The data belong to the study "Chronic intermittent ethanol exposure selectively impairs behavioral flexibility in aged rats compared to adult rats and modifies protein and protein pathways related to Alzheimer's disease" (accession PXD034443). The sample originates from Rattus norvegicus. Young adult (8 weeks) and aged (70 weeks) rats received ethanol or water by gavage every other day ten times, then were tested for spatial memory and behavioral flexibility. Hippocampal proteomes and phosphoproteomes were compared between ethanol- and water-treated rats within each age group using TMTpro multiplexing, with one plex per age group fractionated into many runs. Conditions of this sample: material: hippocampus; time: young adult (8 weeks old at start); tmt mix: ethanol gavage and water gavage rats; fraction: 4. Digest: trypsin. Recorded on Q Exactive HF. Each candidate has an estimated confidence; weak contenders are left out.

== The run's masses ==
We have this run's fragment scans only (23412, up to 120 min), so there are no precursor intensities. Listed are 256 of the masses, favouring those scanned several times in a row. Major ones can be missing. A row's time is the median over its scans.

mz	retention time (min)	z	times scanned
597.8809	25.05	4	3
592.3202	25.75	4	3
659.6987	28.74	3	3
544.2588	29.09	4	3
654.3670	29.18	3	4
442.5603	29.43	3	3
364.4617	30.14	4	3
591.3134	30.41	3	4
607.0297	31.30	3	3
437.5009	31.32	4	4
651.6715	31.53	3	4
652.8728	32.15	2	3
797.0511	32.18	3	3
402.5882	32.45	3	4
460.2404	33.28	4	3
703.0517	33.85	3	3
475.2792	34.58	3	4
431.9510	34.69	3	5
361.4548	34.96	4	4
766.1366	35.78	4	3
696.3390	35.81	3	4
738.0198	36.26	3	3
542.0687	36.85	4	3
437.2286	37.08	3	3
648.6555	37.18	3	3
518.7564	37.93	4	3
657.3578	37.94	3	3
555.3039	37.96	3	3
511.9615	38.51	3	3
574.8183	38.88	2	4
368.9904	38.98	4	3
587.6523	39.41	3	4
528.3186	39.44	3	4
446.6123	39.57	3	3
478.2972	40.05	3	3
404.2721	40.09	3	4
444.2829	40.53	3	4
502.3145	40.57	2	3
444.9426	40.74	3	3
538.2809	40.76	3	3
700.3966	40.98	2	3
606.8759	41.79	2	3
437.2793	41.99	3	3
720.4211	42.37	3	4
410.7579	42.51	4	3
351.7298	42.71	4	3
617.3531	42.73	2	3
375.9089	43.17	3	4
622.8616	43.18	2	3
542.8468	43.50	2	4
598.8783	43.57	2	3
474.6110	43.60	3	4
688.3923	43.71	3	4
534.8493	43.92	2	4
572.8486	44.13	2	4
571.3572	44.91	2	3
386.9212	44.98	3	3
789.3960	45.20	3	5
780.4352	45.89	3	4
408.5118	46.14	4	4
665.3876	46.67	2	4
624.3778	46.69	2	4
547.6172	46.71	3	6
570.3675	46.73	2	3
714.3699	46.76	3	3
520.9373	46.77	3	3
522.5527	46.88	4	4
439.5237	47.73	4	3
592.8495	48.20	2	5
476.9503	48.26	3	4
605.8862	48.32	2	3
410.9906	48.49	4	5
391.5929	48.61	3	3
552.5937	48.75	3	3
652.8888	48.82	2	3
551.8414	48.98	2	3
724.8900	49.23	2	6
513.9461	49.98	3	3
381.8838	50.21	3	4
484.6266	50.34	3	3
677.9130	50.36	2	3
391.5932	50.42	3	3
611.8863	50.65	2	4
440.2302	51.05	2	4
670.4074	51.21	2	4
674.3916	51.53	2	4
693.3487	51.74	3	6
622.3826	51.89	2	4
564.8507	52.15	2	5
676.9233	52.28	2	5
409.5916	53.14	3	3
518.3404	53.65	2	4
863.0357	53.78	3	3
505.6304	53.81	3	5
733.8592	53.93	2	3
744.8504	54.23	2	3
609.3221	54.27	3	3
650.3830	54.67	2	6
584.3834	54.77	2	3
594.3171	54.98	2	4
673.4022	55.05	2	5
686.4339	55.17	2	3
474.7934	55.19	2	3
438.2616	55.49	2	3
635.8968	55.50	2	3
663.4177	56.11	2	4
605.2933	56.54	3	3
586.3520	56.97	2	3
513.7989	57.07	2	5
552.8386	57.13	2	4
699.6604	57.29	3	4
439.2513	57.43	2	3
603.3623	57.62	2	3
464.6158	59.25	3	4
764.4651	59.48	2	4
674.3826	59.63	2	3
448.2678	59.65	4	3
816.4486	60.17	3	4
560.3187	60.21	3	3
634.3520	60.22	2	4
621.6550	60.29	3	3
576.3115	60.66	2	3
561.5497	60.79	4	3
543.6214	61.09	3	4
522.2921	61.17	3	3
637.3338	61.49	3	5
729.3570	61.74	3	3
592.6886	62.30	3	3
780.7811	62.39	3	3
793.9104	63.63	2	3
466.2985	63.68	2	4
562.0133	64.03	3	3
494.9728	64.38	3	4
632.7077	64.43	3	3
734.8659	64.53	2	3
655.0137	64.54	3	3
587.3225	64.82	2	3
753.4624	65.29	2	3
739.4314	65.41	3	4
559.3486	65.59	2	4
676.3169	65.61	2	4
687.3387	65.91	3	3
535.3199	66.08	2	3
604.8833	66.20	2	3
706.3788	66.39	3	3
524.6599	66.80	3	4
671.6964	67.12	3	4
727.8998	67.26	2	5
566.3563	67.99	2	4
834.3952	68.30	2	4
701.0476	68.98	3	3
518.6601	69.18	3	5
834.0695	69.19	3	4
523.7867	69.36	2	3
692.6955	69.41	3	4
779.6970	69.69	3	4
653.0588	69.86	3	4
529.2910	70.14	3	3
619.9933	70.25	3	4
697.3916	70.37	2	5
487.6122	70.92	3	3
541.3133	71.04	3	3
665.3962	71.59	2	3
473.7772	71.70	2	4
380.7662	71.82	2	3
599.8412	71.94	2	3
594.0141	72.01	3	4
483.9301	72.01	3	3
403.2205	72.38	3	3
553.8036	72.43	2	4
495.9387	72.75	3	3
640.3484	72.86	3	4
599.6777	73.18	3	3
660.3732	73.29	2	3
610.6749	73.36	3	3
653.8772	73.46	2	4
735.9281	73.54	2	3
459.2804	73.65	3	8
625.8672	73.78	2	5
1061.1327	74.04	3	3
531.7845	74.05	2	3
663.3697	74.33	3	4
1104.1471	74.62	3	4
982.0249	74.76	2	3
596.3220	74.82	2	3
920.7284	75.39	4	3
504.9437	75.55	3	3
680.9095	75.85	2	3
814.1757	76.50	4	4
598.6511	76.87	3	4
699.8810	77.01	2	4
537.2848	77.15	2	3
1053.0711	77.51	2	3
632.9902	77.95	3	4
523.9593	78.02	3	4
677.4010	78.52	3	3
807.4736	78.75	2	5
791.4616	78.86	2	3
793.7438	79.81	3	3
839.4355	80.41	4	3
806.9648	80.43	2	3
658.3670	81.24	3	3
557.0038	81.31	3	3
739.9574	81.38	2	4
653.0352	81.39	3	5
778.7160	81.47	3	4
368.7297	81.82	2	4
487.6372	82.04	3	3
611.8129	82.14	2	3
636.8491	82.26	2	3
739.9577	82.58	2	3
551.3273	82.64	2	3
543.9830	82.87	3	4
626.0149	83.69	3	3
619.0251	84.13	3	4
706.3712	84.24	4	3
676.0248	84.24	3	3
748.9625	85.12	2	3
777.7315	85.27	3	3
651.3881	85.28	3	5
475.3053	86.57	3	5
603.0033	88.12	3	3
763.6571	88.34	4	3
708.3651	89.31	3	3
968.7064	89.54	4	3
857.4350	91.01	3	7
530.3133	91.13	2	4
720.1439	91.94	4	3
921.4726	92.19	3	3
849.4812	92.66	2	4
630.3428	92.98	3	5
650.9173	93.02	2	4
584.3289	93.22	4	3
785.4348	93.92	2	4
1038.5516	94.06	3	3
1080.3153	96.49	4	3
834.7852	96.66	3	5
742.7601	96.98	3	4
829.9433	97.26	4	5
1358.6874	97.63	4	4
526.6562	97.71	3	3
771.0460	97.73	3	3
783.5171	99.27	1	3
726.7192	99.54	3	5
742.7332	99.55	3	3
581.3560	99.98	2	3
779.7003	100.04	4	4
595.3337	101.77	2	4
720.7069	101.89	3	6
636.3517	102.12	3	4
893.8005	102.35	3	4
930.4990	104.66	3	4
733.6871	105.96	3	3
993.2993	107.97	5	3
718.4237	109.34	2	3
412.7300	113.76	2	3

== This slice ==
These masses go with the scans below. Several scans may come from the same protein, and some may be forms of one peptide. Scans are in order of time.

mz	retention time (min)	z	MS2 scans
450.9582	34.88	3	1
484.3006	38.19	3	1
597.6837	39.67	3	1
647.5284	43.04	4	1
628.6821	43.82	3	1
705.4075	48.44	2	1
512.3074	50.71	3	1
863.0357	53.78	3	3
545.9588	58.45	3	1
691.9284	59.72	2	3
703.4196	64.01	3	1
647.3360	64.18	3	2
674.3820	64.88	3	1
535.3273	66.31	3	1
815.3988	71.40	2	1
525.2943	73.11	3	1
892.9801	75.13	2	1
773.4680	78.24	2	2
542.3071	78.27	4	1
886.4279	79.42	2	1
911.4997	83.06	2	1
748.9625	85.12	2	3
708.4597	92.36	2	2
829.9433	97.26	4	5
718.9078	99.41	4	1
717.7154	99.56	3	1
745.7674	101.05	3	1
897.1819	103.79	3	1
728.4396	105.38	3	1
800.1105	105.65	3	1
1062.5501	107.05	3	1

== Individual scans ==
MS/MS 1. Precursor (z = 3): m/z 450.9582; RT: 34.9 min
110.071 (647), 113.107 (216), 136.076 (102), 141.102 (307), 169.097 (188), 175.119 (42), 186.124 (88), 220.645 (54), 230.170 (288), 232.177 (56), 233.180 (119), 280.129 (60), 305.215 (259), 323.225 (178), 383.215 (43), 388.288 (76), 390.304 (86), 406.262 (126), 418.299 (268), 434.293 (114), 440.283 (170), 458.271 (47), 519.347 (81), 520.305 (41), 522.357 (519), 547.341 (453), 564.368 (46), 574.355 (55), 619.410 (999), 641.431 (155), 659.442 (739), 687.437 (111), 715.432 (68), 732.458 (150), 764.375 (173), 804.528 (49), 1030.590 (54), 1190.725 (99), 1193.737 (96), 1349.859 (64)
Peaks accounted for: -
Best hit: unidentified

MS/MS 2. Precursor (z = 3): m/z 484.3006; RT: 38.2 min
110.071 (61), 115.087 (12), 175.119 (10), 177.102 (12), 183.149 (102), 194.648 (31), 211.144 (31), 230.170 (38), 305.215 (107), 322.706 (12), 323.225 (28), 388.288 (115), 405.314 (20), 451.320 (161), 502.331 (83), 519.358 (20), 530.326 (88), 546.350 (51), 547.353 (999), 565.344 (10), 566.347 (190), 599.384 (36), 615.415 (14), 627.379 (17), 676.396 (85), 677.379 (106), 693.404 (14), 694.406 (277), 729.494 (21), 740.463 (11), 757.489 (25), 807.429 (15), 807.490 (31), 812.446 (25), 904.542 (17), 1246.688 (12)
Peaks accounted for: 451.320 [y1 +K[+304.2071]], 566.347 [y2 +D], 694.406 [y3 +Q], 807.490 [y4 +L], 904.542 [y5 +P], 547.353 [b2 +K[+304.2071]N], 322.706 [b3^2 +P], 757.489 [b4 +L], 676.396 [y3-18], 677.379 [y3-17], 530.326 [b2-17], 627.379 [b3-17], 740.463 [b4-17], 405.314 [a1], 519.358 [a2], 729.494 [a4], 183.149 [internal-PL-28], 211.144 [internal-PL], 305.215 [whole tag]
Best hit: K[+304.2071]NPLQDK[+304.2071]
ID confidence: 65%
Alternative assignments: [+304.2071]-KNPLQDK[+304.2071] 25%
Too few site-determining ions to place the modification firmly.
Source protein: Vacuolar protein sorting 13 homolog C (Vps13c, A0A8I5ZMR7)

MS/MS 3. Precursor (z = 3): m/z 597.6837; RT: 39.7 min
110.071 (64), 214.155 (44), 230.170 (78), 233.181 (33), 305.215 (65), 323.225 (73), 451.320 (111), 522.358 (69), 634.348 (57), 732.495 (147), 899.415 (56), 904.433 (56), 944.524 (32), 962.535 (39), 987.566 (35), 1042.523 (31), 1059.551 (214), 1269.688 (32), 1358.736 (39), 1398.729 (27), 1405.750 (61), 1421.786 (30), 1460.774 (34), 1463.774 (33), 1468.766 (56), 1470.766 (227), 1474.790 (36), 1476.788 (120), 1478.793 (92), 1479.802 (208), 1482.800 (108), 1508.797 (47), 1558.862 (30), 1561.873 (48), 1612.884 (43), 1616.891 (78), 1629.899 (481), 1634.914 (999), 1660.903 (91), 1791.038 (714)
Peaks accounted for: 451.320 [y1 +K[+304.2071]], 522.358 [y2 +A], 732.495 [y4 +PI], 634.348 [b5], 944.524 [b8 +PGR], 1059.551 [b9 +D], 1269.688 [b11 +PI], 1042.523 [b9-17], 1791.038 [p], 305.215 [whole tag]
Best hit: [+304.2071]-GTGGGPGRDPIAK[+304.2071]
ID confidence: 90%
Alternative assignments: -
Source protein: A-kinase anchoring protein 17A (Akap17a, F1MAF2)

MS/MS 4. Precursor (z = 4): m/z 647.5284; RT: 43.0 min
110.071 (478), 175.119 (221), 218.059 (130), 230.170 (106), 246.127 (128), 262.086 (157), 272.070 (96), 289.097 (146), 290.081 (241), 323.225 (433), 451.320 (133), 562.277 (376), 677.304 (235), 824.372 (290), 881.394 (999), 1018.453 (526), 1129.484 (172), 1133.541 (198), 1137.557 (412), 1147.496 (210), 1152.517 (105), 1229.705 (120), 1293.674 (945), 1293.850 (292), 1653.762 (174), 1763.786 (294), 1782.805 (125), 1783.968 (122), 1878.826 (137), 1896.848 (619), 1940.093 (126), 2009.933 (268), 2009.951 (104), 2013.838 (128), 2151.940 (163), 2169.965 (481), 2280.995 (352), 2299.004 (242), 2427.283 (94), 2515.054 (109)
Peaks accounted for: 175.119 [y1 +R], 562.277 [y4 +NC[+57.0215]L], 677.304 [y5 +D], 824.372 [y6 +F], 881.394 [y7 +G], 1018.453 [y8 +H], 1147.496 [y9 +E], 1129.484 [y9-18], 110.071 [immonium H]
Best hit: [+304.2071]-AGC[+57.0215]EC[+57.0215]LNESDEHGFDNC[+57.0215]LR
ID confidence: 90%
Alternative assignments: -
Source protein: Thioredoxin-like protein 1 (Txnl1, Q920J4)

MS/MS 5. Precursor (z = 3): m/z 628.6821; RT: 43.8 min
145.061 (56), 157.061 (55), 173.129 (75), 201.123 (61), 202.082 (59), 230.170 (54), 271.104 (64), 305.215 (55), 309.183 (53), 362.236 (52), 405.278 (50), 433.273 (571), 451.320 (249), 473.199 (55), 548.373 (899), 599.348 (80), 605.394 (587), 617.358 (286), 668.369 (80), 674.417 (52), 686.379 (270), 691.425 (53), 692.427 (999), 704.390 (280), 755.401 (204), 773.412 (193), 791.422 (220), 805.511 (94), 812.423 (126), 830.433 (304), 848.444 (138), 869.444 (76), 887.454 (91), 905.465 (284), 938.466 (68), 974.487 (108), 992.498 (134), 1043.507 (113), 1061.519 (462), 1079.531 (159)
Peaks accounted for: 451.320 [y1 +K[+304.2071]], 548.373 [y2 +P], 605.394 [y3 +G], 692.427 [y4 +S], 805.511 [y5 +I], 362.236 [b1 +[+304.2071]-G], 433.273 [b2 +A], 617.358 [b4 +PS], 704.390 [b5 +S], 791.422 [b6 +S], 848.444 [b7 +G], 905.465 [b8 +G], 992.498 [b9 +S], 1079.531 [b10 +S], 674.417 [y4-18], 599.348 [b4-18], 686.379 [b5-18], 773.412 [b6-18], 830.433 [b7-18], 887.454 [b8-18], 974.487 [b9-18], 1061.519 [b10-18], 405.278 [a2], 145.061 [internal-SG], 173.129 [internal-SI-28], 201.123 [internal-SI], 202.082 [internal-SGG], 473.199 [internal-PSSSGG], 305.215 [whole tag]
Best hit: [+304.2071]-GAPSSSGGSSISGPK[+304.2071]
ID confidence: 99%
Alternative assignments: -
Source protein: Serine/threonine-protein kinase DCLK2 (Dclk2, Q5MPA9)

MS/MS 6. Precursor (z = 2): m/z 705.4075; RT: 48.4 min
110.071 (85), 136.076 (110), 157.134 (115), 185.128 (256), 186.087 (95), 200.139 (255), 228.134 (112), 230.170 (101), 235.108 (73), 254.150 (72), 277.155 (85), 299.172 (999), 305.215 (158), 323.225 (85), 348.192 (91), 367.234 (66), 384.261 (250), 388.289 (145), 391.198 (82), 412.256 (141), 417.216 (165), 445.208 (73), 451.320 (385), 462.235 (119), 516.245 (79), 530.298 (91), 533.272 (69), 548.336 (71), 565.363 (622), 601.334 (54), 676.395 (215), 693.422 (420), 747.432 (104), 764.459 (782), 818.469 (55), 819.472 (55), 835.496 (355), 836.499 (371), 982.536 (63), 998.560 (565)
Peaks accounted for: 451.320 [y1 +K[+304.2071]], 565.363 [y2 +N], 693.422 [y3 +Q], 764.459 [y4 +A], 835.496 [y5 +A], 998.560 [y6 +Y], 185.128 [b2 +LA], 299.172 [b3 +N], 412.256 [b4 +I], 548.336 [y2-17], 676.395 [y3-17], 747.432 [y4-17], 818.469 [y5-17], 157.134 [a2], 384.261 [a4], 186.087 [internal-AN], 200.139 [internal-NI-28], 228.134 [internal-NI], 235.108 [internal-YA], 277.155 [internal-IY], 348.192 [internal-IYA], 391.198 [internal-NIY], 462.235 [internal-ANIY], 136.076 [immonium Y], 305.215 [whole tag], 819.472 [y5-17 iso1], 836.499 [y5 iso1]
Best hit: LANIYAAQNK[+304.2071]
ID confidence: 99%
Alternative assignments: -
Source protein: Tetratricopeptide repeat domain 19 (Ttc19, A0ABK0LKK9)

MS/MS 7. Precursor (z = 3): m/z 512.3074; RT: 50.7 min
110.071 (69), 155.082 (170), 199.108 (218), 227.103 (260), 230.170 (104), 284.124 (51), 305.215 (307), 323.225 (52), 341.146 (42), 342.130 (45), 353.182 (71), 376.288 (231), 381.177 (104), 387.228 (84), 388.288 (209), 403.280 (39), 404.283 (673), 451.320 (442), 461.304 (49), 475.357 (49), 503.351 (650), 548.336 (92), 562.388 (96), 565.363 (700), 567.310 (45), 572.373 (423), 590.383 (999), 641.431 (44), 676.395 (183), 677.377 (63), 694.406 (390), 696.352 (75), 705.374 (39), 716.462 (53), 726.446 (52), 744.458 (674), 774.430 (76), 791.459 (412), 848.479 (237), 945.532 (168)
Peaks accounted for: 451.320 [y1 +K[+304.2071]], 565.363 [y2 +N], 694.406 [y3 +E], 791.459 [y4 +P], 848.479 [y5 +G], 945.532 [y6 +P], 404.283 [b1 +[+304.2071]-V], 503.351 [b2 +V], 590.383 [b3 +S], 744.458 [b5 +PG], 548.336 [y2-17], 676.395 [y3-18], 677.377 [y3-17], 774.430 [y4-17], 387.228 [y4-18^2], 572.373 [b3-18], 726.446 [b5-18], 376.288 [a1], 475.357 [a2], 562.388 [a3], 716.462 [a5], 155.082 [internal-PG], 199.108 [internal-PE-28], 227.103 [internal-PE], 284.124 [internal-GPE], 341.146 [internal-PEN], 381.177 [internal-PGPE], 305.215 [whole tag]
Best hit: [+304.2071]-VVSPGPENK[+304.2071]
ID confidence: 99%
Alternative assignments: -
Source protein: Shisa family member 6 (Shisa6, A0A8I6AEE6)

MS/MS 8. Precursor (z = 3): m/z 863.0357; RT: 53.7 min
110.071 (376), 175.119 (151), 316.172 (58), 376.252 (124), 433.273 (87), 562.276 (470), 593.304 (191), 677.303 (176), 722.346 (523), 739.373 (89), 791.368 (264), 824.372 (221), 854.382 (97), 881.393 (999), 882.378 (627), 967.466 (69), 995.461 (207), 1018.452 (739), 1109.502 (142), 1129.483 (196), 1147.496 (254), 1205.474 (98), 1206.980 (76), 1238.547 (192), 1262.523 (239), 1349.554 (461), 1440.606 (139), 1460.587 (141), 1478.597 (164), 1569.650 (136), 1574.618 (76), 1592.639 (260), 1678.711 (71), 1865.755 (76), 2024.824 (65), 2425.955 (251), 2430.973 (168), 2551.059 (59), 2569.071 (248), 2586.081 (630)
Same neutral mass as scan 4, at another charge, but 11 min later. Recurring here: that scan's y1, y4, y5, y6, y7, y8 and y9.
Peaks accounted for: 175.119 [y1 +R], 562.276 [y4 +NC[+57.0215]L], 677.303 [y5 +D], 824.372 [y6 +F], 881.393 [y7 +G], 1018.452 [y8 +H], 1147.496 [y9 +E], 1262.523 [y10 +D], 1349.554 [y11 +S], 1478.597 [y12 +E], 1592.639 [y13 +N], 1865.755 [y15 +C[+57.0215]L], 376.252 [b1 +[+304.2071]-A], 433.273 [b2 +G], 593.304 [b3 +C[+57.0215]], 722.346 [b4 +E], 882.378 [b5 +C[+57.0215]], 995.461 [b6 +L], 1109.502 [b7 +N], 1238.547 [b8 +E], 1440.606 [b10 +SD], 1569.650 [b11 +E], 1129.483 [y9-18], 1460.587 [y12-18], 1574.618 [y13-18], 854.382 [a5], 967.466 [a6], 110.071 [immonium H]
Best hit: [+304.2071]-AGC[+57.0215]EC[+57.0215]LNESDEHGFDNC[+57.0215]LR
ID confidence: 99%
Alternative assignments: -
Source protein: Thioredoxin-like protein 1 (Txnl1, Q920J4)

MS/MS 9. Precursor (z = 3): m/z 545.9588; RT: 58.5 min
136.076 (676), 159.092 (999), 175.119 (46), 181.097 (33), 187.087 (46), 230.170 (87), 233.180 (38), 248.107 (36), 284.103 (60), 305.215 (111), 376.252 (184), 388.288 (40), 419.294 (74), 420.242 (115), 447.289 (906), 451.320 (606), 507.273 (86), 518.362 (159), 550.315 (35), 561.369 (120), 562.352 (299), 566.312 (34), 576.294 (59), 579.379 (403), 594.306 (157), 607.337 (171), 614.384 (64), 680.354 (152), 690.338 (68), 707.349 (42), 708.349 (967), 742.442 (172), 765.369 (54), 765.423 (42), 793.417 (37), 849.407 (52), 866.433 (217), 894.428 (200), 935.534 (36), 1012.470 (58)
Peaks accounted for: 451.320 [y1 +K[+304.2071]], 579.379 [y2 +Q], 742.442 [y3 +Y], 420.242 [b1 +[+304.2071]-D], 507.273 [b2 +S], 594.306 [b3 +S], 708.349 [b4 +N], 894.428 [b5 +W], 561.369 [y2-18], 562.352 [y2-17], 576.294 [b3-18], 690.338 [b4-18], 566.312 [a3], 680.354 [a4], 866.433 [a5], 136.076 [immonium Y], 159.092 [immonium W], 305.215 [whole tag]
Best hit: [+304.2071]-DSSNWYQK[+304.2071]
ID confidence: 99%
Alternative assignments: -
Source protein: Inositol polyphosphate 5-phosphatase OCRL (Ocrl, D3ZGS3)

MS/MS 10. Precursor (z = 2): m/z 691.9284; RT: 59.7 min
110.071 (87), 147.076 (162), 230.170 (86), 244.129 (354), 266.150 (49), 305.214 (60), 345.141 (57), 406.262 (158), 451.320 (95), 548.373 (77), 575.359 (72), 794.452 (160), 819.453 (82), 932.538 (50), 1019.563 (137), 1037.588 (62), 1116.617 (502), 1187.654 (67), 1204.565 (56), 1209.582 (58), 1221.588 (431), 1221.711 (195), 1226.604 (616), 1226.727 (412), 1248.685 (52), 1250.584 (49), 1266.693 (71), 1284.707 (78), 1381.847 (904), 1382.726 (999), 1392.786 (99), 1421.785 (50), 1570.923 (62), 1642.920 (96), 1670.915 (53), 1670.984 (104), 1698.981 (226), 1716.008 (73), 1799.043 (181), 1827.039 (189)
Peaks accounted for: -
Best hit: unidentified

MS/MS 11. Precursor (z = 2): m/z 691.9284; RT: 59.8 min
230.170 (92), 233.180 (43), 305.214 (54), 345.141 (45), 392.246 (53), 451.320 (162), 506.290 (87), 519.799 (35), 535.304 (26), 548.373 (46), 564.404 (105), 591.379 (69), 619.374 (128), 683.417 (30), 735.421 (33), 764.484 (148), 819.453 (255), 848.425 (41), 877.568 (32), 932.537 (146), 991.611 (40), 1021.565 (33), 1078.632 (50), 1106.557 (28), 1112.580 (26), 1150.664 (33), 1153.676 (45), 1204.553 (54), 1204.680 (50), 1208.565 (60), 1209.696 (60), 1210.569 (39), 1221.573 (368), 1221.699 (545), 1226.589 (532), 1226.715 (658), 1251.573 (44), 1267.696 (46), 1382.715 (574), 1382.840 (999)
Peaks accounted for: 451.320 [y1 +K[+304.2071]], 564.404 [y2 +I], 764.484 [y4 +AE], 877.568 [y5 +I], 991.611 [y6 +N], 392.246 [b1 +[+304.2071]-S], 506.290 [b2 +N], 619.374 [b3 +I], 819.453 [b5 +AE], 932.537 [b6 +I], 591.379 [a3], 683.417 [p-17^2], 305.214 [whole tag]
Best hit: [+304.2071]-SNIAEIK[+304.2071]
ID confidence: 55%
Alternative assignments: [+304.2071]-SNIAELK[+304.2071] 15%
Mass alone cannot separate the I and L versions.
Source protein: Vacuolar protein sorting 13 homolog C (Vps13c, A0A8I5ZMR7), if the peptide is right

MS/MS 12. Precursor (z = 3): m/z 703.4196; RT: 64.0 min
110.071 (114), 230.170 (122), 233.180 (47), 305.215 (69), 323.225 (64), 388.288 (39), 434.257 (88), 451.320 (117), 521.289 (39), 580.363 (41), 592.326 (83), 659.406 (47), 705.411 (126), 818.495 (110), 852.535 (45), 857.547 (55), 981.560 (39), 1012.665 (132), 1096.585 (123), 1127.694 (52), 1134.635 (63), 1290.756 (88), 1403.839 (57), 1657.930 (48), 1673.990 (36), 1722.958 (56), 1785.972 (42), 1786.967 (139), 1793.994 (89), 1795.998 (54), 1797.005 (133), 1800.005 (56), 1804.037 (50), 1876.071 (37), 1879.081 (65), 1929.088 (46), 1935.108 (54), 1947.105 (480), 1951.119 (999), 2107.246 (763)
Peaks accounted for: 451.320 [y1 +K[+304.2071]], 580.363 [y2 +E], 1012.665 [y3 +K[+304.2071]], 1127.694 [y4 +D], 1290.756 [y5 +Y], 1403.839 [y6 +L], 434.257 [b1 +[+304.2071]-E], 521.289 [b2 +S], 592.326 [b3 +A], 705.411 [b4 +L], 818.495 [b5 +L], 981.560 [b6 +Y], 1096.585 [b7 +D], 1657.930 [b9 +K[+304.2071]E], 305.215 [whole tag]
Best hit: [+304.2071]-ESALLYDK[+304.2071]EK[+304.2071]
ID confidence: 99%
Alternative assignments: -
Source protein: Endoplasmic reticulum aminopeptidase 1 (Erap1, Q9JJ22)

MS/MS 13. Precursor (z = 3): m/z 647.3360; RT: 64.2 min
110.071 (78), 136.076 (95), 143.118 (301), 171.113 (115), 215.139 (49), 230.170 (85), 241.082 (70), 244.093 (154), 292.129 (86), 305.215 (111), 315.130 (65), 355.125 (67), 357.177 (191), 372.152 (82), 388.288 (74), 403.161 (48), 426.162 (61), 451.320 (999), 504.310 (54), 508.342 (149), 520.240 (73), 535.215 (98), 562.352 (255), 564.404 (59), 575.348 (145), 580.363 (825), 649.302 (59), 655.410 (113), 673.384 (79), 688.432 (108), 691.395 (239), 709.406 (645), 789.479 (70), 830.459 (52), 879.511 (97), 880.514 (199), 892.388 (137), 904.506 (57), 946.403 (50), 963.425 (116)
Peaks accounted for: 451.320 [y1 +K[+304.2071]], 580.363 [y2 +E], 709.406 [y3 +E], 879.511 [y5 +GL], 357.177 [b3 +IDQ], 520.240 [b4 +Y], 562.352 [y2-18], 691.395 [y3-18], 143.118 [internal-AV-28], 171.113 [internal-AV], 244.093 [internal-DQ], 292.129 [internal-QY], 315.130 [internal-GADA], 372.152 [internal-QGAD], 535.215 [internal-DQYQ], 136.076 [immonium Y], 305.215 [whole tag]
Best hit: IDQYQGADAVGLEEK[+304.2071]
ID confidence: 90%
Alternative assignments: -
Source protein: Thioredoxin-like protein 1 (Txnl1, Q920J4)

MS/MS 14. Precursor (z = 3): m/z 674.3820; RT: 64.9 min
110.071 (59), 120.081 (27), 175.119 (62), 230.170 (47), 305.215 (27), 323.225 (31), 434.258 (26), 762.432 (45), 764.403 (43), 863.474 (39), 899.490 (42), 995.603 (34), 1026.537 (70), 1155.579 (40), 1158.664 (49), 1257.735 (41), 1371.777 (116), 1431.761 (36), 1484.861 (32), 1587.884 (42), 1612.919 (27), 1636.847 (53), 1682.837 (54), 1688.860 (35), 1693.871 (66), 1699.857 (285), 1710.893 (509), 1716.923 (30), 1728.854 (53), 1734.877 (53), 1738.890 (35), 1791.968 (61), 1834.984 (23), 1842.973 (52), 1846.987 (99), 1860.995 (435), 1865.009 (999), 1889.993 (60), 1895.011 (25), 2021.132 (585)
Peaks accounted for: 175.119 [y1 +R], 764.403 [y6], 863.474 [y7 +V], 1026.537 [y8 +Y], 1155.579 [y9 +E], 1587.884 [y10 +K[+304.2071]], 434.258 [b1 +[+304.2071]-E], 995.603 [b3 +K[+304.2071]E], 1158.664 [b4 +Y], 1257.735 [b5 +V], 1371.777 [b6 +N], 1484.861 [b7 +I], 1612.919 [b8 +Q], 2021.132 [p], 120.081 [immonium F], 305.215 [whole tag]
Best hit: [+304.2071]-EK[+304.2071]EYVNIQSFR
ID confidence: 99%
Alternative assignments: -
Source protein: Inositol polyphosphate 5-phosphatase OCRL (Ocrl, D3ZGS3)

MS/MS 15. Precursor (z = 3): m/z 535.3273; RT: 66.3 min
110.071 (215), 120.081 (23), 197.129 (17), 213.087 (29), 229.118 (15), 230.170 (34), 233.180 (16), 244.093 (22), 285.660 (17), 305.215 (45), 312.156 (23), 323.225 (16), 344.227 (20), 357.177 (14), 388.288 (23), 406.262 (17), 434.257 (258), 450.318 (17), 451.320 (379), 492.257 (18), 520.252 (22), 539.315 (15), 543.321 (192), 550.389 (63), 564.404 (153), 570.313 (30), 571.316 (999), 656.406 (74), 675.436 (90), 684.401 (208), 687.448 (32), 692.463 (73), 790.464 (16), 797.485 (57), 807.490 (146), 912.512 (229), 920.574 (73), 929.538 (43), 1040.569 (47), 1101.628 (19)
Peaks accounted for: 451.320 [y1 +K[+304.2071]], 564.404 [y2 +L], 692.463 [y3 +Q], 807.490 [y4 +D], 920.574 [y5 +L], 434.257 [b1 +[+304.2071]-E], 571.316 [b2 +H], 684.401 [b3 +I], 797.485 [b4 +L], 912.512 [b5 +D], 1040.569 [b6 +Q], 675.436 [y3-17], 790.464 [y4-17], 406.262 [a1], 543.321 [a2], 656.406 [a3], 229.118 [internal-LD], 244.093 [internal-DQ], 357.177 [internal-LDQ], 110.071 [immonium H], 305.215 [whole tag]
Best hit: [+304.2071]-EHILDQLK[+304.2071]
ID confidence: 99%
Alternative assignments: -
Source protein: Vacuolar protein sorting 13 homolog C (Vps13c, A0A8I5ZMR7)

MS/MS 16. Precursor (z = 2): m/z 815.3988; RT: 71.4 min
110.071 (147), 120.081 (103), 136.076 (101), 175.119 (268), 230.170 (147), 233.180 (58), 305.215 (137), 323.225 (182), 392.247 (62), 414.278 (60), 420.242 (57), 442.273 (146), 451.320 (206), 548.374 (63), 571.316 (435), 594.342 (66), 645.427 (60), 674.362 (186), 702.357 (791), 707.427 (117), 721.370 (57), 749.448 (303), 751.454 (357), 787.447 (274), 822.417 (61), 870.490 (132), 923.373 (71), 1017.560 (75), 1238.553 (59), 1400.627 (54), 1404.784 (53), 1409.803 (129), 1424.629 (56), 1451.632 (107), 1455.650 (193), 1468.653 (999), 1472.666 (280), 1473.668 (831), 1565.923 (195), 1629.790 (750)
Peaks accounted for: 175.119 [y1 +R], 923.373 [y6], 1238.553 [y9 +TTI], 392.247 [b1 +[+304.2071]-S], 594.342 [b3 +TT], 707.427 [b4 +I], 870.490 [b5 +Y], 1017.560 [b6 +F], 1629.790 [p], 120.081 [immonium F], 136.076 [immonium Y], 305.215 [whole tag]
Best hit: [+304.2071]-STTIYFYC[+57.0215]DR
ID confidence: 90%
Alternative assignments: -
Source protein: Cation-independent mannose-6-phosphate receptor (Igf2r, G3V824)

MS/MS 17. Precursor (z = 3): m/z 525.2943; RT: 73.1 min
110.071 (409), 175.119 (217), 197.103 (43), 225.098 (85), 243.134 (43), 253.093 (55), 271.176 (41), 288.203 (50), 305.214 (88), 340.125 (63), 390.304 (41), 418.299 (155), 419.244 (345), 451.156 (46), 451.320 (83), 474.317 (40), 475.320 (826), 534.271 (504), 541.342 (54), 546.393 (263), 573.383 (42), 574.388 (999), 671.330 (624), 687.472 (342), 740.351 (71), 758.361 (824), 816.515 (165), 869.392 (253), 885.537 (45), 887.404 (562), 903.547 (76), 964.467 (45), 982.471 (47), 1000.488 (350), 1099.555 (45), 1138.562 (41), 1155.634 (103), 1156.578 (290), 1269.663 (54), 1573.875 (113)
Peaks accounted for: 175.119 [y1 +R], 288.203 [y2 +L], 419.244 [y3 +M], 534.271 [y4 +D], 671.330 [y5 +H], 758.361 [y6 +S], 887.404 [y7 +E], 1000.488 [y8 +L], 1099.555 [y9 +V], 1156.578 [y10 +G], 418.299 [b1 +[+304.2071]-L], 475.320 [b2 +G], 574.388 [b3 +V], 687.472 [b4 +L], 816.515 [b5 +E], 903.547 [b6 +S], 1155.634 [b8 +HD], 271.176 [y2-17], 740.351 [y6-18], 869.392 [y7-18], 982.471 [y8-18], 1138.562 [y10-18], 885.537 [b6-18], 390.304 [a1], 546.393 [a3], 1573.875 [p], 197.103 [internal-SH-28], 225.098 [internal-SH], 243.134 [internal-LE], 253.093 [internal-HD], 340.125 [internal-SHD], 110.071 [immonium H], 305.214 [whole tag]
Best hit: [+304.2071]-LGVLESHDMLR
ID confidence: 99%
Alternative assignments: -
Source protein: Ubiquitin-protein ligase E3B (Ube3b, A6J202)

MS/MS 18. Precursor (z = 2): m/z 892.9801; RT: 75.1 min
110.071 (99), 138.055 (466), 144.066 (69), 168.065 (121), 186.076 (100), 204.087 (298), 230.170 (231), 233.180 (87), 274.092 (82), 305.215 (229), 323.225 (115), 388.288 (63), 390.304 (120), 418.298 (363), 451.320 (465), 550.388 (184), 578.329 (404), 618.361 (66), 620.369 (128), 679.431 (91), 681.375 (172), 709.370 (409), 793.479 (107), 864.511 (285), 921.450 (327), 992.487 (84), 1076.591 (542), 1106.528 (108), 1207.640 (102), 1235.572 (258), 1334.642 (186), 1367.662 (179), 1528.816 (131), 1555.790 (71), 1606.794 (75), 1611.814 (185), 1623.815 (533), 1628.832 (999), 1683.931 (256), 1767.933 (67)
Peaks accounted for: 451.320 [y1 +K[+304.2071]], 550.388 [y2 +V], 679.431 [y3 +E], 793.479 [y4 +N], 864.511 [y5 +A], 1076.591 [y7 +PD], 1207.640 [y8 +M], 1367.662 [y9 +C[+57.0215]], 418.298 [b1 +[+304.2071]-L], 578.329 [b2 +C[+57.0215]], 709.370 [b3 +M], 921.450 [b5 +PD], 992.487 [b6 +A], 1106.528 [b7 +N], 1235.572 [b8 +E], 1334.642 [b9 +V], 390.304 [a1], 681.375 [a3], 305.215 [whole tag]
Best hit: [+304.2071]-LC[+57.0215]MPDANEVK[+304.2071]
ID confidence: 99%
Alternative assignments: -
Source protein: Inositol polyphosphate 5-phosphatase OCRL (Ocrl, D3ZGS3)

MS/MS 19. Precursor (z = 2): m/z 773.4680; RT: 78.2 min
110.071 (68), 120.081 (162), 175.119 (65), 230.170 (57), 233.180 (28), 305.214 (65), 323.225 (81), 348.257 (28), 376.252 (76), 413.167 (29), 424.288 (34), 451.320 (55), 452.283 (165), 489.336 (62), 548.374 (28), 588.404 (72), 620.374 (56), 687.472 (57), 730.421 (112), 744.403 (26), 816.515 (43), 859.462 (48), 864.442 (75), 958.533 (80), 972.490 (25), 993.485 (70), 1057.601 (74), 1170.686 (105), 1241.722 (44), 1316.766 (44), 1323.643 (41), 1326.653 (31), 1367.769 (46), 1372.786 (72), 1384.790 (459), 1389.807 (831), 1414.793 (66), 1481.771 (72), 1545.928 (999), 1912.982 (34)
Peaks accounted for: 175.119 [y1 +R], 730.421 [y7], 859.462 [y8 +E], 958.533 [y9 +V], 1057.601 [y10 +V], 1170.686 [y11 +L], 376.252 [b1 +[+304.2071]-A], 489.336 [b2 +L], 588.404 [b3 +V], 687.472 [b4 +V], 816.515 [b5 +E], 348.257 [a1], 1545.928 [p], 305.214 [whole tag]
Best hit: [+304.2071]-ALVVEGQAVSLR
ID confidence: 99%
Alternative assignments: -
Source protein: Leucine-rich repeat and fibronectin type III domain-containing protein 1 (Lrfn1, P0C7J6)

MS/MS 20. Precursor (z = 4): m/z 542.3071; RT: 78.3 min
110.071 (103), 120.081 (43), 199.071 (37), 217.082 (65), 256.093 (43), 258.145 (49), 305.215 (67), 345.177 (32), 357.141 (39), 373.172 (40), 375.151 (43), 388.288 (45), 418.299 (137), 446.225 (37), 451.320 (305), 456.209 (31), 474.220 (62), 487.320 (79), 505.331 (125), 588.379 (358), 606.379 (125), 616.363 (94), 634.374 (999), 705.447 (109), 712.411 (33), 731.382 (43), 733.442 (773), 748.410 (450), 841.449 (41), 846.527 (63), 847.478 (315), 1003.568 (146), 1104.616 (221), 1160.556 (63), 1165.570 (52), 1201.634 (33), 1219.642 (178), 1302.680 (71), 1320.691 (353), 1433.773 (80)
Peaks accounted for: 451.320 [y1 +K[+304.2071]], 588.379 [y2 +H], 748.410 [y3 +C[+57.0215]], 847.478 [y4 +V], 1003.568 [y6 +GV], 1104.616 [y7 +T], 1219.642 [y8 +D], 1320.691 [y9 +T], 1433.773 [y10 +I], 418.299 [b1 +[+304.2071]-L], 505.331 [b2 +S], 634.374 [b3 +E], 733.442 [b4 +V], 846.527 [b5 +I], 731.382 [y3-17], 1201.634 [y8-18], 1302.680 [y9-18], 487.320 [b2-18], 616.363 [b3-18], 606.379 [a3], 705.447 [a4], 199.071 [internal-SE-18], 217.082 [internal-SE], 258.145 [internal-TGV], 373.172 [internal-DTGV], 375.151 [internal-TDTG], 110.071 [immonium H], 305.215 [whole tag]
Best hit: [+304.2071]-LSEVITDTGVVC[+57.0215]HK[+304.2071]
ID confidence: 99%
Alternative assignments: -
Source protein: Ras GTPase-activating protein 3 (Rasa3, Q9QYJ2)

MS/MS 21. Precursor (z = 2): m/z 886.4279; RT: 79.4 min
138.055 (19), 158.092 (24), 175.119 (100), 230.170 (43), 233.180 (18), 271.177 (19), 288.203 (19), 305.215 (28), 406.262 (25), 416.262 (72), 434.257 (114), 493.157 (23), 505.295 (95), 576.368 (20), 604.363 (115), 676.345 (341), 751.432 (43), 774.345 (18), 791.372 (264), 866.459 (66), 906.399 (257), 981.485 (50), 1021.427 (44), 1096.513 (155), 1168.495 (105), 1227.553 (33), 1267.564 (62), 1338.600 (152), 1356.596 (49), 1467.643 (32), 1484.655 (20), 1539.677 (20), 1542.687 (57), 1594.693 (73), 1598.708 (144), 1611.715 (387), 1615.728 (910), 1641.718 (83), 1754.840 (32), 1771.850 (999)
Peaks accounted for: 175.119 [y1 +R], 288.203 [y2 +L], 416.262 [y3 +Q], 676.345 [y5 +ME], 791.372 [y6 +D], 906.399 [y7 +D], 1021.427 [y8 +D], 1168.495 [y9 +F], 1267.564 [y10 +V], 1338.600 [y11 +A], 434.257 [b1 +[+304.2071]-E], 505.295 [b2 +A], 604.363 [b3 +V], 751.432 [b4 +F], 866.459 [b5 +D], 981.485 [b6 +D], 1096.513 [b7 +D], 1227.553 [b8 +M], 1356.596 [b9 +E], 1484.655 [b10 +Q], 158.092 [y1-17], 271.177 [y2-17], 774.345 [y6-17], 406.262 [a1], 576.368 [a3], 1771.850 [p], 493.157 [internal-FDDD], 305.215 [whole tag]
Best hit: [+304.2071]-EAVFDDDMEQLR
ID confidence: 99%
Alternative assignments: -
Source protein: Cytoplasmic linker associated protein 1 (Clasp1, F1LNR1)

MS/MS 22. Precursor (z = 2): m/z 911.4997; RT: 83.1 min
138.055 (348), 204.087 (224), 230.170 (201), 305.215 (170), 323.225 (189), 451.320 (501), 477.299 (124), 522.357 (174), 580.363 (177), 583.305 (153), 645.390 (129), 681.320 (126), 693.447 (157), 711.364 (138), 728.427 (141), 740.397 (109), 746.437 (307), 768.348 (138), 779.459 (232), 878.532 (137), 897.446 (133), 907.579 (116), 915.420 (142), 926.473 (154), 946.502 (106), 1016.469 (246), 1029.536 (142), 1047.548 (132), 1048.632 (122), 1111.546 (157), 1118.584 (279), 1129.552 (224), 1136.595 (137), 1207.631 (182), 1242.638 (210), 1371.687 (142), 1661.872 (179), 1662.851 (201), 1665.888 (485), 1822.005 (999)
Peaks accounted for: 451.320 [y1 +K[+304.2071]], 580.363 [y2 +E], 693.447 [y3 +L], 907.579 [y5 +TL], 681.320 [b3 +[+304.2071]-C[+57.0215]SE], 768.348 [b4 +S], 915.420 [b5 +F], 1016.469 [b6 +T], 1129.552 [b7 +L], 1242.638 [b8 +L], 1371.687 [b9 +E], 1111.546 [b7-18], 305.215 [whole tag]
Best hit: [+304.2071]-C[+57.0215]SESFTLLEK[+304.2071]
ID confidence: 99%
Alternative assignments: -
Source protein: Serine/threonine-protein kinase DCLK2 (Dclk2, Q5MPA9)

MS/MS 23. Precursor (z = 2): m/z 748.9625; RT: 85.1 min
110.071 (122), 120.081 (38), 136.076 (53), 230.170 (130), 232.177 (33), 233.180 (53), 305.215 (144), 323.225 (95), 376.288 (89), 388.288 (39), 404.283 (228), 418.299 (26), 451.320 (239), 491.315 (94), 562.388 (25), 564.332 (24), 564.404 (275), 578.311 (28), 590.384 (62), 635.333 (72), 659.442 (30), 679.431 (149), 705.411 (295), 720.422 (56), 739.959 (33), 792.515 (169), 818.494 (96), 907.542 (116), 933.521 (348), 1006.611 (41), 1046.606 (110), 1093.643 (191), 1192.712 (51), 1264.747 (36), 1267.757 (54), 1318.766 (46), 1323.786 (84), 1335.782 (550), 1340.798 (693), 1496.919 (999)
Peaks accounted for: 451.320 [y1 +K[+304.2071]], 564.404 [y2 +L], 679.431 [y3 +D], 792.515 [y4 +I], 907.542 [y5 +D], 1006.611 [y6 +V], 1093.643 [y7 +S], 404.283 [b1 +[+304.2071]-V], 491.315 [b2 +S], 590.384 [b3 +V], 705.411 [b4 +D], 818.494 [b5 +I], 933.521 [b6 +D], 1046.606 [b7 +L], 376.288 [a1], 562.388 [a3], 739.959 [p-18^2], 1496.919 [p], 305.215 [whole tag]
Best hit: [+304.2071]-VSVDIDLK[+304.2071]
ID confidence: 99%
Alternative assignments: -
Source protein: Vacuolar protein sorting 13 homolog C (Vps13c, A0A8I5ZMR7)

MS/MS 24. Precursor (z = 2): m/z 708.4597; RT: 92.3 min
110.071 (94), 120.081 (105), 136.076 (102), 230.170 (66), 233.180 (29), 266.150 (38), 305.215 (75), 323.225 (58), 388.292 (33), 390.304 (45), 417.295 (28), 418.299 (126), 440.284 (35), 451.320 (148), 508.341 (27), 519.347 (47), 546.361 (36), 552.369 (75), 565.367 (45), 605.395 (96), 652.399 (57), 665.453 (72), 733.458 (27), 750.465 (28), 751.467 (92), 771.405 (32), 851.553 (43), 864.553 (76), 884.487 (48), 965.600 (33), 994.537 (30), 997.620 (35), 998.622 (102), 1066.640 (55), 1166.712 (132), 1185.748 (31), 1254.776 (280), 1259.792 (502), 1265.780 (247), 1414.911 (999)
Peaks accounted for: 451.320 [y1 +K[+304.2071]], 552.369 [y2 +T], 665.453 [y3 +I], 851.553 [y5 +SV], 998.622 [y6 +F], 418.299 [b1 +[+304.2071]-I], 565.367 [b2 +F], 652.399 [b3 +S], 751.467 [b4 +V], 864.553 [b5 +I], 965.600 [b6 +T], 733.458 [b4-18], 390.304 [a1], 120.081 [immonium F], 305.215 [whole tag]
Best hit: [+304.2071]-IFSVITK[+304.2071]
ID confidence: 99%
Alternative assignments: -
Source protein: Ras GTPase-activating protein 3 (Rasa3, Q9QYJ2)

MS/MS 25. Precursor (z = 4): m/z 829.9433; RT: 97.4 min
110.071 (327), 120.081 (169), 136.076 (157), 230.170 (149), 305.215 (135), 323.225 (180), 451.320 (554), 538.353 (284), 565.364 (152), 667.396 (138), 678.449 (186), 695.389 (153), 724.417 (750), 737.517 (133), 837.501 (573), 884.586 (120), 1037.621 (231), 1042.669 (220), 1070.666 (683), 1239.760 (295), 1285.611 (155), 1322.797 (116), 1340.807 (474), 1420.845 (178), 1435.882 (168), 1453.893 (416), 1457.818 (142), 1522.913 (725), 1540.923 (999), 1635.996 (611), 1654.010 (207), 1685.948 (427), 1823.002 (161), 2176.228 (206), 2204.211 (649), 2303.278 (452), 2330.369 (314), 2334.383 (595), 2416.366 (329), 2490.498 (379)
Peaks accounted for: -
Best hit: unassigned

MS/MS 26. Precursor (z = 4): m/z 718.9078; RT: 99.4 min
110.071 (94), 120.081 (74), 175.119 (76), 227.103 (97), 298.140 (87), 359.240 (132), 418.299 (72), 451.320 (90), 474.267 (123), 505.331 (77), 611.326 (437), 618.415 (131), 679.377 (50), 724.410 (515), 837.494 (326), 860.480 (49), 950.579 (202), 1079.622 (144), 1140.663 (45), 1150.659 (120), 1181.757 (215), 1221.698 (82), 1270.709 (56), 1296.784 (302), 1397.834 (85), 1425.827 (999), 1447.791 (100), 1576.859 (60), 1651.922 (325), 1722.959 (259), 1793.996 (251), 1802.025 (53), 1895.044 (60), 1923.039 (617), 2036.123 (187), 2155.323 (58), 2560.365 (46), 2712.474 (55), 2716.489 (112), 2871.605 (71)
Peaks accounted for: 175.119 [y1 +R], 359.240 [y3 +AL], 474.267 [y4 +D], 611.326 [y5 +H], 724.410 [y6 +L], 837.494 [y7 +I], 950.579 [y8 +L], 1079.622 [y9 +E], 1150.659 [y10 +A], 1221.698 [y11 +A], 1447.791 [y13 +PE], 418.299 [b1 +[+304.2071]-L], 505.331 [b2 +S], 618.415 [b3 +I], 1181.757 [b5 +MK[+304.2071]], 1296.784 [b6 +D], 1425.827 [b7 +E], 1651.922 [b9 +PE], 1722.959 [b10 +A], 1793.996 [b11 +A], 1923.039 [b12 +E], 2036.123 [b13 +L], 1397.834 [a7], 1895.044 [a12], 227.103 [internal-EP], 298.140 [internal-PEA], 679.377 [internal-MK[+304.2071]D], 110.071 [immonium H]
Best hit: [+304.2071]-LSIMK[+304.2071]DEPEAAELILHDALR
ID confidence: 99%
Alternative assignments: -
Source protein: Tetratricopeptide repeat domain 19 (Ttc19, A0ABK0LKK9)

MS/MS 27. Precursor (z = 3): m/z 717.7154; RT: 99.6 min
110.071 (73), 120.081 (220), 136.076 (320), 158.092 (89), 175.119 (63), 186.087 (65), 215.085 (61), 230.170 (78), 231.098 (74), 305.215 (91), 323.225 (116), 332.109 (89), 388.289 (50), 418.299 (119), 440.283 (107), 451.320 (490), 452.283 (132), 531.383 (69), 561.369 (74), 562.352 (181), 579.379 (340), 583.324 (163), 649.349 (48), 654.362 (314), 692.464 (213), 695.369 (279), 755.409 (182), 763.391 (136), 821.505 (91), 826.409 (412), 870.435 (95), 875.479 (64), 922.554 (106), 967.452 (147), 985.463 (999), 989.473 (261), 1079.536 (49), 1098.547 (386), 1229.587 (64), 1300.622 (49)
Peaks accounted for: 451.320 [y1 +K[+304.2071]], 579.379 [y2 +Q], 692.464 [y3 +L], 821.505 [y4 +E], 922.554 [y5 +T], 452.283 [b1 +[+304.2071]-F], 583.324 [b2 +M], 654.362 [b3 +A], 755.409 [b4 +T], 870.435 [b5 +N[+0.9840]], 985.463 [b6 +D], 1098.547 [b7 +L], 1229.587 [b8 +M], 561.369 [y2-18], 562.352 [y2-17], 967.452 [b6-18], 231.098 [internal-TE], 332.109 [internal-TN[+0.9840]D], 120.081 [immonium F], 305.215 [whole tag]
Best hit: [+304.2071]-FMATN[+0.9840]DLMTELQK[+304.2071]
ID confidence: 99%
Alternative assignments: -
Source protein: Cullin-associated NEDD8-dissociated protein 1 (Cand1, P97536)

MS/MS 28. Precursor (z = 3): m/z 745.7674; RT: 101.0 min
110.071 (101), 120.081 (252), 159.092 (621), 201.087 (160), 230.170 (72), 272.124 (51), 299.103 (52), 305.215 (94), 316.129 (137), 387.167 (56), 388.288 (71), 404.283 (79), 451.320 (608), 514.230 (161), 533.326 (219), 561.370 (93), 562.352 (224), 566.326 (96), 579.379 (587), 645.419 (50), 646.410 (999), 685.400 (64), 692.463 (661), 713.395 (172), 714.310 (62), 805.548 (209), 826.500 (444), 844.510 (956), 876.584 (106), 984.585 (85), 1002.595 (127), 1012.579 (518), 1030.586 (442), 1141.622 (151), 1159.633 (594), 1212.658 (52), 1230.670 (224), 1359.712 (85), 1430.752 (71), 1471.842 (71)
Peaks accounted for: 451.320 [y1 +K[+304.2071]], 579.379 [y2 +Q], 692.463 [y3 +I], 805.548 [y4 +I], 876.584 [y5 +A], 404.283 [b1 +[+304.2071]-V], 533.326 [b2 +E], 646.410 [b3 +L], 844.510 [b5 +PT], 1030.586 [b6 +W], 1159.633 [b7 +E], 1230.670 [b8 +A], 1359.712 [b9 +E], 1430.752 [b10 +A], 561.370 [y2-18], 562.352 [y2-17], 826.500 [b5-18], 1012.579 [b6-18], 1141.622 [b7-18], 1212.658 [b8-18], 1002.595 [a6], 201.087 [internal-EA], 272.124 [internal-AEA], 316.129 [internal-WE], 387.167 [internal-WEA], 514.230 [internal-PTWE], 714.310 [internal-PTWEAE], 159.092 [immonium W], 305.215 [whole tag]
Best hit: [+304.2071]-VELPTWEAEAIIQK[+304.2071]
ID confidence: 99%
Alternative assignments: -
Source protein: Phosphatidylinositol 3,4,5-trisphosphate 5-phosphatase 1 (Inpp5d, P97573)

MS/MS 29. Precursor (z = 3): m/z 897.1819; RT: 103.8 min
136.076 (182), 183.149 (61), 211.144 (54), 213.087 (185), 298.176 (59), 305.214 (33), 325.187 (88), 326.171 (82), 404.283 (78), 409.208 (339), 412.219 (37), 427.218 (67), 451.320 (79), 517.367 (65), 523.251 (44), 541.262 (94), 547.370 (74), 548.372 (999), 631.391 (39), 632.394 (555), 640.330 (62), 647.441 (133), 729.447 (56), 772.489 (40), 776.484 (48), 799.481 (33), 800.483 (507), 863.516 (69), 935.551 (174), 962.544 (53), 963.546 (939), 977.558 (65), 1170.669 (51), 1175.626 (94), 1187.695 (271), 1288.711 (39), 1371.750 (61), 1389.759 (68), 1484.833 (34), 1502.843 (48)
Peaks accounted for: 451.320 [y1 +K[+304.2071]], 548.372 [y2 +P], 647.441 [y3 +V], 776.484 [y4 +E], 863.516 [y5 +S], 977.558 [y6 +N], 1187.695 [y8 +PL], 404.283 [b1 +[+304.2071]-V], 517.367 [b2 +L], 632.394 [b3 +D], 729.447 [b4 +P], 800.483 [b5 +A], 963.546 [b6 +Y], 1175.626 [b8 +PD], 1288.711 [b9 +I], 1389.759 [b10 +T], 1502.843 [b11 +L], 1170.669 [y8-17], 1371.750 [b10-18], 1484.833 [b11-18], 772.489 [a5], 935.551 [a6], 183.149 [internal-LP-28], 211.144 [internal-LP], 213.087 [internal-DP], 325.187 [internal-PLN], 326.171 [internal-LDP], 412.219 [internal-PLNS], 427.218 [internal-PDIT], 541.262 [internal-PLNSE], 640.330 [internal-PLNSEV], 136.076 [immonium Y], 305.214 [whole tag]
Best hit: [+304.2071]-VLDPAYPDITLPLNSEVPK[+304.2071]
ID confidence: 99%
Alternative assignments: -
Source protein: Ubiquitin conjugation factor E4 (Ube4b, A0A8I6GAW9)

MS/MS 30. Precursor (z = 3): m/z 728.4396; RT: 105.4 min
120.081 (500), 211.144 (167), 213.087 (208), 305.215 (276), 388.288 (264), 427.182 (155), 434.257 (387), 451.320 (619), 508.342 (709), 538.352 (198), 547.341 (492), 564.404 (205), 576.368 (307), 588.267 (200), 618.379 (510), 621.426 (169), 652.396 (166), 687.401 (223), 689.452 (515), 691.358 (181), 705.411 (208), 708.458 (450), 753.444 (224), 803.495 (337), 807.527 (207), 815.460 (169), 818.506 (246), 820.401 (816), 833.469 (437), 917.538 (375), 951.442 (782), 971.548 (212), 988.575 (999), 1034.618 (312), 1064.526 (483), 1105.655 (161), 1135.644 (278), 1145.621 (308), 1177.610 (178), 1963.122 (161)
Peaks accounted for: 451.320 [y1 +K[+304.2071]], 508.342 [y2 +G], 621.426 [y3 +I], 708.458 [y4 +S], 807.527 [y5 +V], 576.368 [b3 +[+304.2071]-ASL], 689.452 [b4 +I], 803.495 [b5 +N], 917.538 [b6 +N], 988.575 [b7 +A], 1135.644 [b8 +F], 971.548 [b7-17], 120.081 [immonium F], 305.215 [whole tag]
Best hit: [+304.2071]-ASLINNAFQLVSIGK[+304.2071]
ID confidence: 99%
Alternative assignments: -
Source protein: Endoplasmic reticulum aminopeptidase 1 (Erap1, Q9JJ22)

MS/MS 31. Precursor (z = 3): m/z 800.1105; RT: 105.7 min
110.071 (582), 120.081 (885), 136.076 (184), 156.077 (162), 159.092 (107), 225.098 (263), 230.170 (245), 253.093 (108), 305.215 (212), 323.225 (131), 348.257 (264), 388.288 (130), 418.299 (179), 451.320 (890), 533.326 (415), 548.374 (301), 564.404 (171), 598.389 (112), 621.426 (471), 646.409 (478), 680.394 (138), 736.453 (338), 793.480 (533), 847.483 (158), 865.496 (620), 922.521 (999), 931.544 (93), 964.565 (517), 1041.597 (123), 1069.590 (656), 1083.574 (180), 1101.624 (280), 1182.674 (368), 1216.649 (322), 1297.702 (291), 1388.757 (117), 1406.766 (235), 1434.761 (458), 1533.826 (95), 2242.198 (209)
Peaks accounted for: 451.320 [y1 +K[+304.2071]], 564.404 [y2 +L], 621.426 [y3 +G], 736.453 [y4 +D], 865.496 [y5 +E], 964.565 [y6 +V], 1101.624 [y7 +H], 1216.649 [y8 +N[+0.9840]], 418.299 [b1 +[+304.2071]-L], 533.326 [b2 +D], 646.409 [b3 +I], 793.480 [b4 +F], 922.521 [b5 +E], 1069.590 [b6 +F], 1182.674 [b7 +L], 1297.702 [b8 +N[+0.9840]], 1434.761 [b9 +H], 1533.826 [b10 +V], 847.483 [y5-18], 1041.597 [a6], 1406.766 [a9], 225.098 [internal-N[+0.9840]H-28], 253.093 [internal-N[+0.9840]H], 110.071 [immonium H], 120.081 [immonium F], 305.215 [whole tag]
Best hit: [+304.2071]-LDIFEFLN[+0.9840]HVEDGLK[+304.2071]
ID confidence: 99%
Alternative assignments: -
Source protein: Cullin-associated NEDD8-dissociated protein 1 (Cand1, P97536)

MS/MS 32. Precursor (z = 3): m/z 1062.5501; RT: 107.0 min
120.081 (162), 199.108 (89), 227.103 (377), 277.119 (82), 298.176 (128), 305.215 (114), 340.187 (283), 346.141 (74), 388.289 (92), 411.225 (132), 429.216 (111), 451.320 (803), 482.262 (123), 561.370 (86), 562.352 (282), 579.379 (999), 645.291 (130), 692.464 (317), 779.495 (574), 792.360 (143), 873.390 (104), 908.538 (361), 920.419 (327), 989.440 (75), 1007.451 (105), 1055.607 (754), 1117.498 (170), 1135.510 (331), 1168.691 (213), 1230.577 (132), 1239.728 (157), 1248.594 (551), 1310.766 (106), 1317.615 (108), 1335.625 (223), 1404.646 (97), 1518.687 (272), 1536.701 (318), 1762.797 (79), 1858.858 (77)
Peaks accounted for: 451.320 [y1 +K[+304.2071]], 579.379 [y2 +Q], 692.464 [y3 +I], 779.495 [y4 +S], 908.538 [y5 +E], 1055.607 [y6 +F], 1168.691 [y7 +I], 1239.728 [y8 +A], 1310.766 [y9 +A], 298.176 [b3 +SPL], 429.216 [b4 +M], 645.291 [b6 +SE], 792.360 [b7 +F], 920.419 [b8 +Q], 1007.451 [b9 +S], 1135.510 [b10 +Q], 1248.594 [b11 +I], 1335.625 [b12 +S], 1536.701 [b14 +SN], 1762.797 [b16 +PE], 561.370 [y2-18], 562.352 [y2-17], 989.440 [b9-18], 1117.498 [b10-18], 1230.577 [b11-18], 1317.615 [b12-18], 1404.646 [b13-18], 1518.687 [b14-18], 1858.858 [b17-17], 199.108 [internal-PE-28], 227.103 [internal-PE], 277.119 [internal-EF], 340.187 [internal-PEL], 411.225 [internal-PELA], 482.262 [internal-PELAA], 120.081 [immonium F], 305.215 [whole tag]
Best hit: SPLMSEFQSQISSNPELAAIFESIQK[+304.2071]
ID confidence: 99%
Alternative assignments: -
Source protein: Cullin-associated NEDD8-dissociated protein 1 (Cand1, P97536)

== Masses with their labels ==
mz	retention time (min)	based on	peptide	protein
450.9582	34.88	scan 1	unlabelled	-
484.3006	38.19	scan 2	K[+304.2071]NPLQDK[+304.2071] (site uncertain)	Vps13c
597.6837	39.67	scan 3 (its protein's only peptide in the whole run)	[+304.2071]-GTGGGPGRDPIAK[+304.2071]	Akap17a (rests on one peptide)
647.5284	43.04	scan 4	[+304.2071]-AGC[+57.0215]EC[+57.0215]LNESDEHGFDNC[+57.0215]LR	Txnl1
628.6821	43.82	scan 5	[+304.2071]-GAPSSSGGSSISGPK[+304.2071]	Dclk2
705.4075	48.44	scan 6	LANIYAAQNK[+304.2071]	Ttc19
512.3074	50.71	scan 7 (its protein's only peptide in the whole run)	[+304.2071]-VVSPGPENK[+304.2071]	Shisa6 (rests on one peptide)
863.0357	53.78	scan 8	[+304.2071]-AGC[+57.0215]EC[+57.0215]LNESDEHGFDNC[+57.0215]LR	Txnl1
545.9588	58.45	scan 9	[+304.2071]-DSSNWYQK[+304.2071]	Ocrl
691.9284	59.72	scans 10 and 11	[+304.2071]-SNIAEIK[+304.2071] (uncertain)	Vps13c, if the peptide is right
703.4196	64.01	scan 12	[+304.2071]-ESALLYDK[+304.2071]EK[+304.2071]	Erap1
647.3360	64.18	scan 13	IDQYQGADAVGLEEK[+304.2071]	Txnl1
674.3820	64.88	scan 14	[+304.2071]-EK[+304.2071]EYVNIQSFR	Ocrl
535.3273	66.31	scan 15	[+304.2071]-EHILDQLK[+304.2071]	Vps13c
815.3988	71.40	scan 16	[+304.2071]-STTIYFYC[+57.0215]DR	Igf2r
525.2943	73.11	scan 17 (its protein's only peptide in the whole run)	[+304.2071]-LGVLESHDMLR	Ube3b (rests on one peptide)
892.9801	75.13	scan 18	[+304.2071]-LC[+57.0215]MPDANEVK[+304.2071]	Ocrl
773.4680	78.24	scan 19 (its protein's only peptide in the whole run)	[+304.2071]-ALVVEGQAVSLR	Lrfn1 (rests on one peptide)
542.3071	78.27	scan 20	[+304.2071]-LSEVITDTGVVC[+57.0215]HK[+304.2071]	Rasa3
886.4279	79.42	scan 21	[+304.2071]-EAVFDDDMEQLR	Clasp1
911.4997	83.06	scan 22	[+304.2071]-C[+57.0215]SESFTLLEK[+304.2071]	Dclk2
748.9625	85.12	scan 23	[+304.2071]-VSVDIDLK[+304.2071]	Vps13c
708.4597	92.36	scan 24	[+304.2071]-IFSVITK[+304.2071]	Rasa3
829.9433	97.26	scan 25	unlabelled	-
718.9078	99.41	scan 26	[+304.2071]-LSIMK[+304.2071]DEPEAAELILHDALR	Ttc19
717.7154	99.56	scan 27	[+304.2071]-FMATN[+0.9840]DLMTELQK[+304.2071]	Cand1
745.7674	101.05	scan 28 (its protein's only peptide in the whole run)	[+304.2071]-VELPTWEAEAIIQK[+304.2071]	Inpp5d (rests on one peptide)
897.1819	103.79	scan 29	[+304.2071]-VLDPAYPDITLPLNSEVPK[+304.2071]	Ube4b
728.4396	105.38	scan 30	[+304.2071]-ASLINNAFQLVSIGK[+304.2071]	Erap1
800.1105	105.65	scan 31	[+304.2071]-LDIFEFLN[+0.9840]HVEDGLK[+304.2071]	Cand1
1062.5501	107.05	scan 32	SPLMSEFQSQISSNPELAAIFESIQK[+304.2071]	Cand1

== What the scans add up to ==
- Scans 2, 15 and 23: 3 peptides of Vacuolar protein sorting 13 homolog C (Vps13c, A0A8I5ZMR7). These scans cover residues 249-256, 1214-1221 and 2329-2335 of its 3718 residues. Scan 11 may belong here too.
- Scans 4, 8 and 13: 2 peptides of Thioredoxin-like protein 1 (Txnl1, Q920J4). These scans cover residues 88-102 and 133-151 of its 289 residues.
- Scans 5 and 22: 2 peptides of Serine/threonine-protein kinase DCLK2 (Dclk2, Q5MPA9). These scans cover residues 26-40 and 399-408 of its 767 residues.
- Scans 6 and 26: 2 peptides of Tetratricopeptide repeat domain 19 (Ttc19, A0ABK0LKK9). These scans cover residues 96-115 and 176-185 of its 372 residues.
- Scans 9, 14 and 18: 3 peptides of Inositol polyphosphate 5-phosphatase OCRL (Ocrl, D3ZGS3). These scans cover residues 131-138, 232-242 and 428-437 of its 902 residues.
- Scans 12 and 30: 2 peptides of Endoplasmic reticulum aminopeptidase 1 (Erap1, Q9JJ22). These scans cover residues 318-327 and 626-640 of its 930 residues.
- Scans 20 and 24: 2 peptides of Ras GTPase-activating protein 3 (Rasa3, Q9QYJ2). These scans cover residues 133-146 and 437-443 of its 834 residues.
- Scans 27, 31 and 32: 3 peptides of Cullin-associated NEDD8-dissociated protein 1 (Cand1, P97536). These scans cover residues 24-36, 1100-1114 and 1192-1217 of its 1230 residues.